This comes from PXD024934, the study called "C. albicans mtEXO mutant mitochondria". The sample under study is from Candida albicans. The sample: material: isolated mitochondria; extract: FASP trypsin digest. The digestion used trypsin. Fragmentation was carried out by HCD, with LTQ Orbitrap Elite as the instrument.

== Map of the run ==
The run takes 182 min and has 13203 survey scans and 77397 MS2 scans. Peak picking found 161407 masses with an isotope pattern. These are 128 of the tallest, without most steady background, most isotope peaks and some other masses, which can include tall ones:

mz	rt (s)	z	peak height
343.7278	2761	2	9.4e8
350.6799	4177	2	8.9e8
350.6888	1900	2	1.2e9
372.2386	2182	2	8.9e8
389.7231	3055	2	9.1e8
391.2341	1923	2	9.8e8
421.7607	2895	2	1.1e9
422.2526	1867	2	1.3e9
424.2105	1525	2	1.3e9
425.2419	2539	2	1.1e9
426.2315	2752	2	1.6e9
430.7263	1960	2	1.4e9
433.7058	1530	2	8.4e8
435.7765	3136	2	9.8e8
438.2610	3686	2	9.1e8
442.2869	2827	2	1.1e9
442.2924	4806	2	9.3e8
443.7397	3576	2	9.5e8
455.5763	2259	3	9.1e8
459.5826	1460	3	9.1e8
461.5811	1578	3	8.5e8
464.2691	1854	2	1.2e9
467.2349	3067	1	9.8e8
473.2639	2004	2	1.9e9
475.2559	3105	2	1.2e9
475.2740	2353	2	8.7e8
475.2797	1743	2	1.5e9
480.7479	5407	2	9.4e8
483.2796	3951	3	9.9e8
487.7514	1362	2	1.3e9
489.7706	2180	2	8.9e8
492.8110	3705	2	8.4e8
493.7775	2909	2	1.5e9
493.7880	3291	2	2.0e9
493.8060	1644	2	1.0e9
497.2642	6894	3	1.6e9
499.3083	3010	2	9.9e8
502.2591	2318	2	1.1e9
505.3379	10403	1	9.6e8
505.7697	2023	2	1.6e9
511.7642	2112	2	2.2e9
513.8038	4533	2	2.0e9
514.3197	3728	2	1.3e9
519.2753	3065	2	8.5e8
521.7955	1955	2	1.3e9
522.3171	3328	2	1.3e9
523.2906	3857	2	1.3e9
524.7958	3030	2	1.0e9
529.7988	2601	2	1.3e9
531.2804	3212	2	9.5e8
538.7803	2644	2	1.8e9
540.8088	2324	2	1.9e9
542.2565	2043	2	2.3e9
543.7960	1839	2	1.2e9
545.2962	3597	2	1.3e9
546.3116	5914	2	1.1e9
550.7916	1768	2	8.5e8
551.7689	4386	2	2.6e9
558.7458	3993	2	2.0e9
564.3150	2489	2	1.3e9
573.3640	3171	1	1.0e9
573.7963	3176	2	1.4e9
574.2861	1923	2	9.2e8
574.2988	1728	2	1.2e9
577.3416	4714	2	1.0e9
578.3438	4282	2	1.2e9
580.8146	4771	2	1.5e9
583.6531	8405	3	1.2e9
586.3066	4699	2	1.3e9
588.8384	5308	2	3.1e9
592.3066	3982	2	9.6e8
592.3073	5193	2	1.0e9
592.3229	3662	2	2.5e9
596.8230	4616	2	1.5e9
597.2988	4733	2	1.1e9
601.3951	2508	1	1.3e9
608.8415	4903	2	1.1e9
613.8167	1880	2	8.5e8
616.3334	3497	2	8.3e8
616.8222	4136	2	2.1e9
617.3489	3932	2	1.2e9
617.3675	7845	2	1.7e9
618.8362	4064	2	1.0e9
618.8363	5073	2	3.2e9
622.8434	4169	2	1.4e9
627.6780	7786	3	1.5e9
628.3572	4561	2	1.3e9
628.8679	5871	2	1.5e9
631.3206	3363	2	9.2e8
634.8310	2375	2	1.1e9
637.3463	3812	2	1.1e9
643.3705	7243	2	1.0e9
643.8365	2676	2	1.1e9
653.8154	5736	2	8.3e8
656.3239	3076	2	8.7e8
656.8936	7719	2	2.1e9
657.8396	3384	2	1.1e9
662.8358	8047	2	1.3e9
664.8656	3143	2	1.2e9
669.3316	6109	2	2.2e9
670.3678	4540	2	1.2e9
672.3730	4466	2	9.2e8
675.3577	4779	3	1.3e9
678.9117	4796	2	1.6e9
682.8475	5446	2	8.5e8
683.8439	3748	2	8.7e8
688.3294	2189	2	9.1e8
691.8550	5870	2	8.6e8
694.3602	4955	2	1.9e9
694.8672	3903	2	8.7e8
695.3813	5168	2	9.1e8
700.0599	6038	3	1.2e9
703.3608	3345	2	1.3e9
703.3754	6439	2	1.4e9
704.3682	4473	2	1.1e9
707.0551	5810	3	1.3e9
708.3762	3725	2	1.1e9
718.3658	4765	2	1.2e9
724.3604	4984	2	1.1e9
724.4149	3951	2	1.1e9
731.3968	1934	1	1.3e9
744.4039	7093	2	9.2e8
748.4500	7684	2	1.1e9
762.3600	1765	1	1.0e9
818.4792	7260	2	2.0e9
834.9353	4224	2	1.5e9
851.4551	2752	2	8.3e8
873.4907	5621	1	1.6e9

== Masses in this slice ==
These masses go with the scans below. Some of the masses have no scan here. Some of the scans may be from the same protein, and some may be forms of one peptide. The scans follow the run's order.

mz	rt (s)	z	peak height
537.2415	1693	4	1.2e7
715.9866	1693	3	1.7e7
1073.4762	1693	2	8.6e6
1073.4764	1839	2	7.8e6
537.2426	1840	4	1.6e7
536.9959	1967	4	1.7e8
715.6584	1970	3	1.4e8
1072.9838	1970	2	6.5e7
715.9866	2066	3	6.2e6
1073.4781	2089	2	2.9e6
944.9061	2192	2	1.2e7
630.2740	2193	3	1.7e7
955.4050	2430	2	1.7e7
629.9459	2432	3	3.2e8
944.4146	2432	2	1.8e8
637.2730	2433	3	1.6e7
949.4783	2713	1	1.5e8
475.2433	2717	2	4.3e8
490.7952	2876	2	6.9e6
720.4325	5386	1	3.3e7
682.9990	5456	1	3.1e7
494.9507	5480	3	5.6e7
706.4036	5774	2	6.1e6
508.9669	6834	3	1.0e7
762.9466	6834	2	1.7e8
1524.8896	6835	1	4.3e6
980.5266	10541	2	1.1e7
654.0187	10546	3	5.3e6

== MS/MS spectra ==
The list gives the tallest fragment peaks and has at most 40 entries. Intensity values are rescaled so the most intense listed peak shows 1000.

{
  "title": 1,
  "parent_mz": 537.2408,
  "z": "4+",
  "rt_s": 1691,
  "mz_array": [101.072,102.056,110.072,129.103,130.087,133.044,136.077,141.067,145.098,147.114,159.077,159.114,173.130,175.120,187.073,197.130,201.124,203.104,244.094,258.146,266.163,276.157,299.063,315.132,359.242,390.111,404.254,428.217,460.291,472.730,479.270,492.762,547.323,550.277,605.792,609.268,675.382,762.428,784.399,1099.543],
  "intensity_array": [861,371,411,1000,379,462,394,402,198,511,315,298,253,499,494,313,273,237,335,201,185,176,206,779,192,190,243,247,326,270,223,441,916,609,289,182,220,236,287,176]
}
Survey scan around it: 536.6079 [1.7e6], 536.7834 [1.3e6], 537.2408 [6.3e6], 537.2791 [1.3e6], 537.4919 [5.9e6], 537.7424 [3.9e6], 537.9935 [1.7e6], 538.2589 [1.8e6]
What each peak is:
147.114: y1
276.157: y2
404.254: y3
784.399: y6
492.762: y8(2+)
1099.543: y9
550.277: y9(2+)
187.073: b2
315.132: b3
428.217: b4
129.103: y1-H2O
130.087: y1-NH3
258.146: y2-H2O
605.792: y10-H2O(2+)
159.077: a2
390.111: internal-C[+57.0215]ND
101.072: imm. Q
102.056: imm. E
110.072: imm. H
133.044: imm. C(cam)
ID: ADQLC[+57.0215]NDTEN[+0.9840]SLNEHKEK
Reliability: 98%
Protein: Heat shock protein SSC1, mitochondrial (SSC1, P83784)

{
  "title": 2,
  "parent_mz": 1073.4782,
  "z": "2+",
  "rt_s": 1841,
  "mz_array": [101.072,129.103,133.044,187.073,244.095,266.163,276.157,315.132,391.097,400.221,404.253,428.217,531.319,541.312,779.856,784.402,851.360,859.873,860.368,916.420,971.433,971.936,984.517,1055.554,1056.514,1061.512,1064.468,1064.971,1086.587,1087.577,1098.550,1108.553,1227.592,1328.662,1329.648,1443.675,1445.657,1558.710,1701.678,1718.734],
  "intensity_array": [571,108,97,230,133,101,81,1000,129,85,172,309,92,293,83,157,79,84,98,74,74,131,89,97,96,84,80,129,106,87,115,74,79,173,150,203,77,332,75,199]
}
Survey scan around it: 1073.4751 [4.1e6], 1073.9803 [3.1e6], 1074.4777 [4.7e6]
Same neutral mass as scan 1, at another charge, but 3 min later. A modification may sit on another residue here, which would move the fragments between the two sites. The peaks in common include that scan's b2, b3, b4, y2, y3 and y6.
What each peak is:
276.157: y2
404.253: y3
541.312: y4
784.402: y6
984.517: y8
1098.550: y9
1227.592: y10
1328.662: y11
1443.675: y12
1558.710: y13
779.856: y13(2+)
1718.734: y14
859.873: y14(2+)
916.420: y15(2+)
187.073: b2
315.132: b3
428.217: b4
129.103: y1-H2O
851.360: y14-NH3(2+)
971.433: y16-H2O(2+)
971.936: y16-NH3(2+)
400.221: a4
1064.468: parent-H2O(2+)
1064.971: parent-NH3(2+)
244.095: internal-DQ
266.163: internal-HK
391.097: internal-C[+57.0215]N[+0.9840]D
101.072: imm. Q
133.044: imm. C(cam)
860.368: y14(2+) iso1
ID: ADQLC[+57.0215]N[+0.9840]DTENSLNEHKEK
Reliability: 99%
Protein: Heat shock protein SSC1, mitochondrial (SSC1, P83784)

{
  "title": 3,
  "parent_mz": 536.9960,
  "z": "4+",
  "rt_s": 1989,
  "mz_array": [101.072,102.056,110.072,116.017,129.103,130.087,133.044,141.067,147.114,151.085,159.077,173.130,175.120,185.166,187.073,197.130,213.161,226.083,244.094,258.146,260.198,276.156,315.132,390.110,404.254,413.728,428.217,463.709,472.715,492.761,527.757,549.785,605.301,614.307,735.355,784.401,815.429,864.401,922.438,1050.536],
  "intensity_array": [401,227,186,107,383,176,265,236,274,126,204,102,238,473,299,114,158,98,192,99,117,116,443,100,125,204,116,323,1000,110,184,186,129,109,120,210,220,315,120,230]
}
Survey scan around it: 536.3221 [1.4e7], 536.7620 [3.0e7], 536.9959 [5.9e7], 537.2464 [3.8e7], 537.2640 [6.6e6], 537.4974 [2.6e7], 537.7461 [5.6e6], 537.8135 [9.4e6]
Against scan 1, this peptide measures about 0.98 Da lighter. The peaks in common include that scan's b2, b3, b4, y1, y2, y3, y6 and y8(2+). Moved by the same mass, divided by the ion's charge: scan 1's y9(2+) to 549.785.
What each peak is:
147.114: y1
276.156: y2
404.254: y3
784.401: y6
492.761: y8(2+)
549.785: y9(2+)
614.307: y10(2+)
187.073: b2
315.132: b3
428.217: b4
129.103: y1-H2O
130.087: y1-NH3
258.146: y2-H2O
605.301: y10-H2O(2+)
159.077: a2
390.110: internal-C[+57.0215]ND
101.072: imm. Q
102.056: imm. E
110.072: imm. H
133.044: imm. C(cam)
ID: ADQLC[+57.0215]NDTENSLNEHKEK
Reliability: 99%
Protein: Heat shock protein SSC1, mitochondrial (SSC1, P83784)

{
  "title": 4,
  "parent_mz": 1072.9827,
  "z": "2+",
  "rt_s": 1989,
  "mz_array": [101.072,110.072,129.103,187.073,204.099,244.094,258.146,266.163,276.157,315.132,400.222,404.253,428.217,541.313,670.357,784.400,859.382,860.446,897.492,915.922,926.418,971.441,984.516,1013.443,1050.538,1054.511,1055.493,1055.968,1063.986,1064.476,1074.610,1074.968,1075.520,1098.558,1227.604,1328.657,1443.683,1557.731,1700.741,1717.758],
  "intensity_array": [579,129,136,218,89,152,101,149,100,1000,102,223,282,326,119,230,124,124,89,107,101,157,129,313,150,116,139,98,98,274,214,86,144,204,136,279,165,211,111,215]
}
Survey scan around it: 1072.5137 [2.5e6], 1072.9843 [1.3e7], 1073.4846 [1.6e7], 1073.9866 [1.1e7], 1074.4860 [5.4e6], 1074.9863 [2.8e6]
The same neutral mass as scan 3, in a different charge state and at about the same time. Recurring here: that scan's b2, b3, b4, y2, y3 and y6.
What each peak is:
276.157: y2
404.253: y3
541.313: y4
670.357: y5
784.400: y6
897.492: y7
984.516: y8
1098.558: y9
1227.604: y10
1328.657: y11
1443.683: y12
1557.731: y13
1717.758: y14
859.382: y14(2+)
915.922: y15(2+)
187.073: b2
315.132: b3
428.217: b4
129.103: y1-H2O
258.146: y2-H2O
1700.741: y14-NH3
971.441: y16-NH3(2+)
400.222: a4
1063.986: parent-H2O(2+)
1064.476: parent-NH3(2+)
244.094: internal-DQ
266.163: internal-HK
101.072: imm. Q
110.072: imm. H
ID: ADQLC[+57.0215]NDTENSLNEHKEK
Reliability: 99%
Protein: Heat shock protein SSC1, mitochondrial (SSC1, P83784)

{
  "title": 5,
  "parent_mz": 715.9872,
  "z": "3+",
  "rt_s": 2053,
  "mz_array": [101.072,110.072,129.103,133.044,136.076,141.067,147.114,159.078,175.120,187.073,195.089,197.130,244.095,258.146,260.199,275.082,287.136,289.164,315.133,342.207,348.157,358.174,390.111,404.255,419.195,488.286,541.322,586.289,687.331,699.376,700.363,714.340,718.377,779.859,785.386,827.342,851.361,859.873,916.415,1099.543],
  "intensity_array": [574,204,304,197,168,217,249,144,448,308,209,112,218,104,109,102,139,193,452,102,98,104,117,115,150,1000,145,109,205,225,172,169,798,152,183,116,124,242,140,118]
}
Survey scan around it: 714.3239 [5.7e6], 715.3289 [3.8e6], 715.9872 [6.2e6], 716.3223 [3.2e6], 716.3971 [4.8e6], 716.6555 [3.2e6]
The same neutral mass as scan 2, at another charge, but 4 min later. A modification may sit on another residue here, which would move the fragments between the two sites. The peaks in common include scan 2's b2, b3, y3, y13(2+), y14(2+) and y15(2+).
What each peak is:
147.114: y1
404.255: y3
785.386: y6
1099.543: y9
779.859: y13(2+)
859.873: y14(2+)
916.415: y15(2+)
187.073: b2
315.133: b3
129.103: y1-H2O
258.146: y2-H2O
851.361: y14-NH3(2+)
159.078: a2
287.136: a3
390.111: internal-C[+57.0215]ND
101.072: imm. Q
110.072: imm. H
133.044: imm. C(cam)
ID: ADQLC[+57.0215]NDTENSLN[+0.9840]EHKEK
Reliability: 85%
Other candidates: another sequence or form, 15%
Protein: Heat shock protein SSC1, mitochondrial (SSC1, P83784)

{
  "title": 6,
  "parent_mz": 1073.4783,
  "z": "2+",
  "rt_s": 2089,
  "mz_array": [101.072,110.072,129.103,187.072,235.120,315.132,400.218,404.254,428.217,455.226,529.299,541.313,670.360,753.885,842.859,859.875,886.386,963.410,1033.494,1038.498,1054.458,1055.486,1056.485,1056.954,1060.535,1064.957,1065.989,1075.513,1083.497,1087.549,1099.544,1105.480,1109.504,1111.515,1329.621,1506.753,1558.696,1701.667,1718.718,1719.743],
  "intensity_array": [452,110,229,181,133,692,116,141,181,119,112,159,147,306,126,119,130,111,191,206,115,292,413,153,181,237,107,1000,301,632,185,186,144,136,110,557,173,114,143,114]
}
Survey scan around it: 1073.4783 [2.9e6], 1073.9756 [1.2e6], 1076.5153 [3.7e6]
The same precursor as scan 2, but 4 min later. A modification may sit on another residue here, which would move the fragments between the two sites. Shared peaks include that scan's b2, b3, b4, y3, y4, y13 and y14(2+).
What each peak is:
404.254: y3
541.313: y4
670.360: y5
1099.544: y9
1329.621: y11
1558.696: y13
859.875: y14(2+)
187.072: b2
315.132: b3
428.217: b4
129.103: y1-H2O
1064.957: parent-NH3(2+)
101.072: imm. Q
110.072: imm. H
ID: ADQLC[+57.0215]NDTENSLN[+0.9840]EHKEK
Reliability: 80%
Other candidates: ADQLC[+57.0215]NDTEN[+0.9840]SLNEHKEK, 15%
These differ only in where the modification sits.
Protein: Heat shock protein SSC1, mitochondrial (SSC1, P83784)

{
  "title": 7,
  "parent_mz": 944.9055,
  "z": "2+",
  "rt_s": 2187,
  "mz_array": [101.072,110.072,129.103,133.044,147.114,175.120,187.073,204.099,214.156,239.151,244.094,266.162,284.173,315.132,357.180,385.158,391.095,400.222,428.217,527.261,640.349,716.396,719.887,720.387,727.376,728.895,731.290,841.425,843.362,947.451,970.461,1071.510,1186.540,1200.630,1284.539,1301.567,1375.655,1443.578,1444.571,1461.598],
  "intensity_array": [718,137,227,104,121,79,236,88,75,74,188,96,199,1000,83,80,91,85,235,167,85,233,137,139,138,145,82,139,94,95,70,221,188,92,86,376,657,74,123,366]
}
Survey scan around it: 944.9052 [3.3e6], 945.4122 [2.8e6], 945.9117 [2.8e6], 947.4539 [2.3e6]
Relative to scan 1, this peptide measures about 257.14 Da lighter. Shared peaks include that scan's b2, b3, b4 and y1. Moved by the same mass: scan 1's y6 to 527.261 (y4 here).
What each peak is:
147.114: y1
284.173: y2
527.261: y4
640.349: y5
727.376: y6
841.425: y7
970.461: y8
1071.510: y9
1186.540: y10
1301.567: y11
1461.598: y12
187.073: b2
315.132: b3
428.217: b4
129.103: y1-H2O
266.162: y2-H2O
1284.539: y11-NH3
1443.578: y12-H2O
1444.571: y12-NH3
843.362: y14-NH3(2+)
400.222: a4
244.094: internal-DQ
357.180: internal-DQL
391.095: internal-C[+57.0215]N[+0.9840]D
101.072: imm. Q
110.072: imm. H
133.044: imm. C(cam)
ID: ADQLC[+57.0215]N[+0.9840]DTENSLNEHK
Reliability: 99%
Protein: Heat shock protein SSC1, mitochondrial (SSC1, P83784)

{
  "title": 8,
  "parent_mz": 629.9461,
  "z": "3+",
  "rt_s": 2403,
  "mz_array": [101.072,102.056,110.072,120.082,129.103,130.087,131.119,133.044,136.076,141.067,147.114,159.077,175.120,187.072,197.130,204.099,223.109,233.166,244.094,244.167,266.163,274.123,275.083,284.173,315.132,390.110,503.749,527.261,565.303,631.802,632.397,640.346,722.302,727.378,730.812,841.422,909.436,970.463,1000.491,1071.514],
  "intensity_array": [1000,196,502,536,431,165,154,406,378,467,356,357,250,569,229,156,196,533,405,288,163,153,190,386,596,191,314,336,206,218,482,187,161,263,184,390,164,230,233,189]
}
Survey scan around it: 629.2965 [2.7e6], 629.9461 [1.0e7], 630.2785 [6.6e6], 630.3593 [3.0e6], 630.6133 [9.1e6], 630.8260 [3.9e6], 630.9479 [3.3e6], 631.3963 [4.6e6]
Relative to scan 7, the neutral mass is about 0.98 Da lighter. The peaks in common include that scan's y1, y2, y4, y5, y6, y7, y8 and y9.
What each peak is:
147.114: y1
284.173: y2
527.261: y4
640.346: y5
727.378: y6
841.422: y7
970.463: y8
1071.514: y9
730.812: y12(2+)
187.072: b2
315.132: b3
129.103: y1-H2O
130.087: y1-NH3
266.163: y2-H2O
722.302: y12-NH3(2+)
159.077: a2
390.110: internal-C[+57.0215]ND
101.072: imm. Q
102.056: imm. E
110.072: imm. H
133.044: imm. C(cam)
ID: ADQLC[+57.0215]NDTENSLNEHK
Reliability: 99%
Protein: Heat shock protein SSC1, mitochondrial (SSC1, P83784)

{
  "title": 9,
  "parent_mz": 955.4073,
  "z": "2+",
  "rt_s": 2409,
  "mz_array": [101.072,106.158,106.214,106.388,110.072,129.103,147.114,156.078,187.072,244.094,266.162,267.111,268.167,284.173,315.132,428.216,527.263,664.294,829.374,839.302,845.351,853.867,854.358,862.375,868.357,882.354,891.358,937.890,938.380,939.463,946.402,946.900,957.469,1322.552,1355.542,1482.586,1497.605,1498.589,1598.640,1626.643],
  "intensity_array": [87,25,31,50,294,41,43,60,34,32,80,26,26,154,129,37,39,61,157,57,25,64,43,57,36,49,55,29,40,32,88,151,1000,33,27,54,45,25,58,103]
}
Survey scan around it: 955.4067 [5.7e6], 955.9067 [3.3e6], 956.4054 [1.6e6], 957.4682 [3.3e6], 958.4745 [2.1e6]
Compared with scan 8, this peptide measures about 21.98 Da heavier. Shared peaks include scan 8's b2, b3, y1, y2 and y4.
What each peak is:
147.114: y1
284.173: y2
527.263: y4
1482.586: y12
862.375: y14(2+)
187.072: b2
315.132: b3
428.216: b4
1497.605: b13
1626.643: b14
882.354: b15(2+)
129.103: y1-H2O
266.162: y2-H2O
853.867: y14-NH3(2+)
1598.640: a14
946.402: parent-H2O(2+)
946.900: parent-NH3(2+)
101.072: imm. Q
110.072: imm. H
ID: ADQLC[+57.0215]NDTENSLNEHK with a sodium ion in place of a proton (+21.982 Da); the site is not settled
Reliability: 90%
Protein: Heat shock protein SSC1, mitochondrial (SSC1, P83784)

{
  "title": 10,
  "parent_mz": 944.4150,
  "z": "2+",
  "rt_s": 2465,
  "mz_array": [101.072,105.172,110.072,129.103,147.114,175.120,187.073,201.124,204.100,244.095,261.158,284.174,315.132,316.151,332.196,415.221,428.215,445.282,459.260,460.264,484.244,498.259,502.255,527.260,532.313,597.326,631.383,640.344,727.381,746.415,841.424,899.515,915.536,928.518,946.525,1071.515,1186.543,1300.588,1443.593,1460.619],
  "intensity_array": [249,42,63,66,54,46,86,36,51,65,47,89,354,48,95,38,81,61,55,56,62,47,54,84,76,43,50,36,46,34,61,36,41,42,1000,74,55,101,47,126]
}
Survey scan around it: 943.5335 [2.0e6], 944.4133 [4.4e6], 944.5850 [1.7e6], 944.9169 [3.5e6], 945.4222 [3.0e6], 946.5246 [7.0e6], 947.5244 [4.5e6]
Same neutral mass as scan 8, in a different charge state. Recurring here: that scan's b3, y1, y2, y4, y5, y6, y7 and y9.
What each peak is:
147.114: y1
284.174: y2
527.260: y4
640.344: y5
727.381: y6
841.424: y7
1071.515: y9
1186.543: y10
1300.588: y11
1460.619: y12
187.073: b2
315.132: b3
428.215: b4
129.103: y1-H2O
1443.593: y12-NH3
101.072: imm. Q
110.072: imm. H
ID: ADQLC[+57.0215]NDTENSLNEHK
Reliability: 99%
Protein: Heat shock protein SSC1, mitochondrial (SSC1, P83784)

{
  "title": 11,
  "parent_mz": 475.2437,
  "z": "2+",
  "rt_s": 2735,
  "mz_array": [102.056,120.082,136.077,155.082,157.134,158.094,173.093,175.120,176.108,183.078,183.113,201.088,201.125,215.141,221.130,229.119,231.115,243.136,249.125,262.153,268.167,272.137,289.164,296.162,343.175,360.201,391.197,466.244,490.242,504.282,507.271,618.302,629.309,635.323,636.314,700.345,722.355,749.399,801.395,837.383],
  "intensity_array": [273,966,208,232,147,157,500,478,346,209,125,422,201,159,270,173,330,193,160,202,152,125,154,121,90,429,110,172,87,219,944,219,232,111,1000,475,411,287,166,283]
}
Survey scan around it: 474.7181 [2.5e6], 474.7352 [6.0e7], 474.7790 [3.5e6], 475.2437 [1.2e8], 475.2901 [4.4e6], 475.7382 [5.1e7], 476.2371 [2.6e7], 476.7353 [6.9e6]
What each peak is:
175.120: y1
289.164: y2
360.201: y3
507.271: y4
636.314: y5
749.399: y6
201.088: b2
158.094: y1-NH3
272.137: y2-NH3
343.175: y3-NH3
490.242: y4-NH3
618.302: y5-H2O
183.078: b2-H2O
296.162: b3-H2O
102.056: a1
173.093: a2
215.141: internal-IE-CO
243.136: internal-IE
120.082: imm. F
ID: EAIEFANR
Reliability: 99%
Protein: Heat shock protein SSC1, mitochondrial (SSC1, P83784)
Probable second peptide in the scan: LDSMLESR, 2+, precursor 475.74. Ions: b2 229.119, y2 262.153, y3 391.197, y4 504.282, y5 635.323, y6 722.355, y7 837.383

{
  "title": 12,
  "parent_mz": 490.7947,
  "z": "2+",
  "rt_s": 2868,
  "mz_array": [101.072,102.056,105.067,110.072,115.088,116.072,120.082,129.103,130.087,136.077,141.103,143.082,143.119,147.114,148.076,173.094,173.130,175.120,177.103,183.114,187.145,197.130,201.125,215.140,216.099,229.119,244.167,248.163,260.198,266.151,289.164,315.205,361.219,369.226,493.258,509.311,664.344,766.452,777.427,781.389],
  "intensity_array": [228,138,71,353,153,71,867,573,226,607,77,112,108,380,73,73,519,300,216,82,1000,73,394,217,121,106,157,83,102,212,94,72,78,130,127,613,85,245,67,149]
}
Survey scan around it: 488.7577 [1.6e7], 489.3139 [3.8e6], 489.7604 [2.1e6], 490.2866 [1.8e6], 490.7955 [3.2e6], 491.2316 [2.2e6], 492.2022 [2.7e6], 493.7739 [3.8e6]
What each peak is:
147.114: y1
244.167: y2
315.205: y3
509.311: y5
766.452: y8
215.140: b2
129.103: y1-H2O
130.087: y1-NH3
197.130: b2-H2O
187.145: a2
266.151: internal-PPA
ID: TLSGIPPAPK
Reliability: 99%
Protein: Heat shock protein SSC1, mitochondrial (SSC1, P83784)

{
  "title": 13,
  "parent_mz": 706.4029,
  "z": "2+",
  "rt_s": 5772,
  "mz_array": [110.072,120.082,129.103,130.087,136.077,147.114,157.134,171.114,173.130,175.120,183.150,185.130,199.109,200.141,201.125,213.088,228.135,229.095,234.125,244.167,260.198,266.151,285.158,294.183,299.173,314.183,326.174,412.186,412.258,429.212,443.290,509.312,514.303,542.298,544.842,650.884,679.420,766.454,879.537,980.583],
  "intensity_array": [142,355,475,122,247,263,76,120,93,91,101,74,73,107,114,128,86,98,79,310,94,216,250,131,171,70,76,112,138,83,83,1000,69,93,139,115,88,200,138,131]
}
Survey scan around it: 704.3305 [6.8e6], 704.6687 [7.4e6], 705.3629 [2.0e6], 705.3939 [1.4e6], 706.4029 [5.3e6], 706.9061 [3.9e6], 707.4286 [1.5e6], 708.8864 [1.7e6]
Against scan 12, the neutral mass is about 431.22 Da heavier. Shared peaks include that scan's y1, y2, y5 and y8.
What each peak is:
147.114: y1
244.167: y2
412.258: y4
509.312: y5
679.420: y7
766.454: y8
879.537: y9
980.583: y10
171.114: b2
285.158: b3
129.103: y1-H2O
130.087: y1-NH3
173.130: internal-LS-CO
201.125: internal-LS
266.151: internal-PPA
120.082: imm. F
ID: IGNFTLSGIPPAPK
Reliability: 99%
Protein: Heat shock protein SSC1, mitochondrial (SSC1, P83784)

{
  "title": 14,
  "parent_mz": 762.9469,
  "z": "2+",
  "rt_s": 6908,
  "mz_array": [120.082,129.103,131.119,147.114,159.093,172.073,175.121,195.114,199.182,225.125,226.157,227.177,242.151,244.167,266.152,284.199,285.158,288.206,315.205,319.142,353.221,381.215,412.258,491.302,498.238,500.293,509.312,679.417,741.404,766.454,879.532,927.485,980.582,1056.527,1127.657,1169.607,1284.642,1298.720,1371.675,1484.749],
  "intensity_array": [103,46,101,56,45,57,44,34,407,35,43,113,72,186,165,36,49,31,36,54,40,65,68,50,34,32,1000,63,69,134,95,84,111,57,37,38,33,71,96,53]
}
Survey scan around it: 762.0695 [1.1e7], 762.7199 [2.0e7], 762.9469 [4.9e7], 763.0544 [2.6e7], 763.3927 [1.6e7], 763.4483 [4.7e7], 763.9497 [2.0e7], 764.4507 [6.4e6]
Compared with scan 13, the neutral mass is about 113.09 Da heavier. The peaks in common include scan 13's y1, y2, y4, y5, y7, y8, y9 and y10. Shifted by that mass: scan 13's b2 to 284.199 (b3 here).
What each peak is:
147.114: y1
244.167: y2
315.205: y3
412.258: y4
509.312: y5
679.417: y7
766.454: y8
879.532: y9
980.582: y10
1127.657: y11
1298.720: y13
227.177: b2
284.199: b3
129.103: y1-H2O
226.157: y2-H2O
381.215: b4-NH3
199.182: a2
172.073: internal-GN
195.114: internal-PP
266.152: internal-PPA
285.158: internal-IGN
319.142: internal-GNF
120.082: imm. F
ID: LIGNFTLSGIPPAPK
Reliability: 99%
Protein: Heat shock protein SSC1, mitochondrial (SSC1, P83784)

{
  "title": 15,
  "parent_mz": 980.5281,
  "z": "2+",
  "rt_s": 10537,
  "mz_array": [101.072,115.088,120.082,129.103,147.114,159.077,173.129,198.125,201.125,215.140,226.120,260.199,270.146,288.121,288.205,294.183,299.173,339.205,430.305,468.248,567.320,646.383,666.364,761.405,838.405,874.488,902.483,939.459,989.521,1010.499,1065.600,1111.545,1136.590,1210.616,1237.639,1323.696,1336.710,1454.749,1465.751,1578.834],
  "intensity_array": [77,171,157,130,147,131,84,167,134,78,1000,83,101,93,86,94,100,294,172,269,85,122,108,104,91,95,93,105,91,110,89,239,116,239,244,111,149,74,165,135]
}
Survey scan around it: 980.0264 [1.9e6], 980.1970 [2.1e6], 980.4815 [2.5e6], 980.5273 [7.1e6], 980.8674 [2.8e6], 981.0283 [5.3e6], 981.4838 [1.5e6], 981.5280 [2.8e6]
What each peak is:
147.114: y1
260.199: y2
430.305: y4
646.383: y6
761.405: y7
874.488: y8
989.521: y9
1136.590: y10
1237.639: y11
1336.710: y12
1465.751: y13
1578.834: y14
902.483: y16(2+)
129.103: a2
339.205: internal-PQI
468.248: internal-PQIE
567.320: internal-PQIEV
101.072: imm. Q
120.082: imm. F
ID: GVPQIEVTFDIDTDGIIK
Reliability: 90%
Protein: Heat shock protein SSC1, mitochondrial (SSC1, P83784)

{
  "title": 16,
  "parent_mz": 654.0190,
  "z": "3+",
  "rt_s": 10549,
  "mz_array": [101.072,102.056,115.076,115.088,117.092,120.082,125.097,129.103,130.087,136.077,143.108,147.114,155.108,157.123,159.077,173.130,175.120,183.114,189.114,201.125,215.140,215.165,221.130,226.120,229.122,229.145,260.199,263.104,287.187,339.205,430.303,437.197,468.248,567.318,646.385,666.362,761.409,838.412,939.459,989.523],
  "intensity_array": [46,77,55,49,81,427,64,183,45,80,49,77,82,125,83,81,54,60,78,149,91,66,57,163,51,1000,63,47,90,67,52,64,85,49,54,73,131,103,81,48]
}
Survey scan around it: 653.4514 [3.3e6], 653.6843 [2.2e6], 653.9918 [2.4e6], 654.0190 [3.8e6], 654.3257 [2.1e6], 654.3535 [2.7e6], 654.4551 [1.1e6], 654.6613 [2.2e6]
The same neutral mass as scan 15, at another charge and at about the same time. Recurring here: scan 15's y1, y2, y4, y6, y7 and y9.
What each peak is:
147.114: y1
260.199: y2
430.303: y4
646.385: y6
761.409: y7
989.523: y9
130.087: y1-NH3
129.103: a2
339.205: internal-PQI
468.248: internal-PQIE
567.318: internal-PQIEV
101.072: imm. Q
102.056: imm. E
120.082: imm. F
ID: GVPQIEVTFDIDTDGIIK
Reliability: 90%
Protein: Heat shock protein SSC1, mitochondrial (SSC1, P83784)

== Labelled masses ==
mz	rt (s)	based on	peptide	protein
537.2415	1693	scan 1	ADQLC[+57.0215]NDTEN[+0.9840]SLNEHKEK	SSC1
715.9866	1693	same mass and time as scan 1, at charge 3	ADQLC[+57.0215]NDTEN[+0.9840]SLNEHKEK	SSC1
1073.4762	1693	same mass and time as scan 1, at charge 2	ADQLC[+57.0215]NDTEN[+0.9840]SLNEHKEK	SSC1
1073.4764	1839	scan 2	ADQLC[+57.0215]N[+0.9840]DTENSLNEHKEK	SSC1
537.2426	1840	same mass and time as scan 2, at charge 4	ADQLC[+57.0215]N[+0.9840]DTENSLNEHKEK	SSC1
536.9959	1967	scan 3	ADQLC[+57.0215]NDTENSLNEHKEK	SSC1
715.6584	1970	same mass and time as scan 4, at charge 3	ADQLC[+57.0215]NDTENSLNEHKEK	SSC1
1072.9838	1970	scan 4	ADQLC[+57.0215]NDTENSLNEHKEK	SSC1
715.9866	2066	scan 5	ADQLC[+57.0215]NDTENSLN[+0.9840]EHKEK	SSC1
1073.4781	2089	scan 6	ADQLC[+57.0215]NDTENSLN[+0.9840]EHKEK (site uncertain)	SSC1
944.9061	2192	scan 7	ADQLC[+57.0215]N[+0.9840]DTENSLNEHK	SSC1
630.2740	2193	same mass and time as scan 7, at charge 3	ADQLC[+57.0215]N[+0.9840]DTENSLNEHK	SSC1
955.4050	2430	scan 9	ADQLC[+57.0215]NDTENSLNEHK and a sodium ion in place of a proton (+21.982 Da), position not fixed by the fragments	SSC1
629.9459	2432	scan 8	ADQLC[+57.0215]NDTENSLNEHK	SSC1
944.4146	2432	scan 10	ADQLC[+57.0215]NDTENSLNEHK	SSC1
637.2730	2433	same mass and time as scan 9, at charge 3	ADQLC[+57.0215]NDTENSLNEHK and a sodium ion in place of a proton (+21.982 Da), position not fixed by the fragments	SSC1
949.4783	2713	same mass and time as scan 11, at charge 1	EAIEFANR	SSC1
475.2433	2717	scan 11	EAIEFANR	SSC1
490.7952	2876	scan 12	TLSGIPPAPK	SSC1
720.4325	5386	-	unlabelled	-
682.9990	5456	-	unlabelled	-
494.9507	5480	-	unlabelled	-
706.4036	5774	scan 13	IGNFTLSGIPPAPK	SSC1
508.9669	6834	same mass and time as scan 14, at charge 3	LIGNFTLSGIPPAPK	SSC1
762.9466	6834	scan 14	LIGNFTLSGIPPAPK	SSC1
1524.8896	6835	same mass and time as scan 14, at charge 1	LIGNFTLSGIPPAPK	SSC1
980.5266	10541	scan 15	GVPQIEVTFDIDTDGIIK	SSC1
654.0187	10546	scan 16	GVPQIEVTFDIDTDGIIK	SSC1

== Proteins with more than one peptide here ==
- Scans 1, 2, 3, 4, 5, 6, 7, 8, 9, 10, 11, 12, 13, 14, 15 and 16: 7 peptides of Heat shock protein SSC1, mitochondrial (SSC1, P83784). These scans cover residues 477-509 and 555-580 of its 648 residues.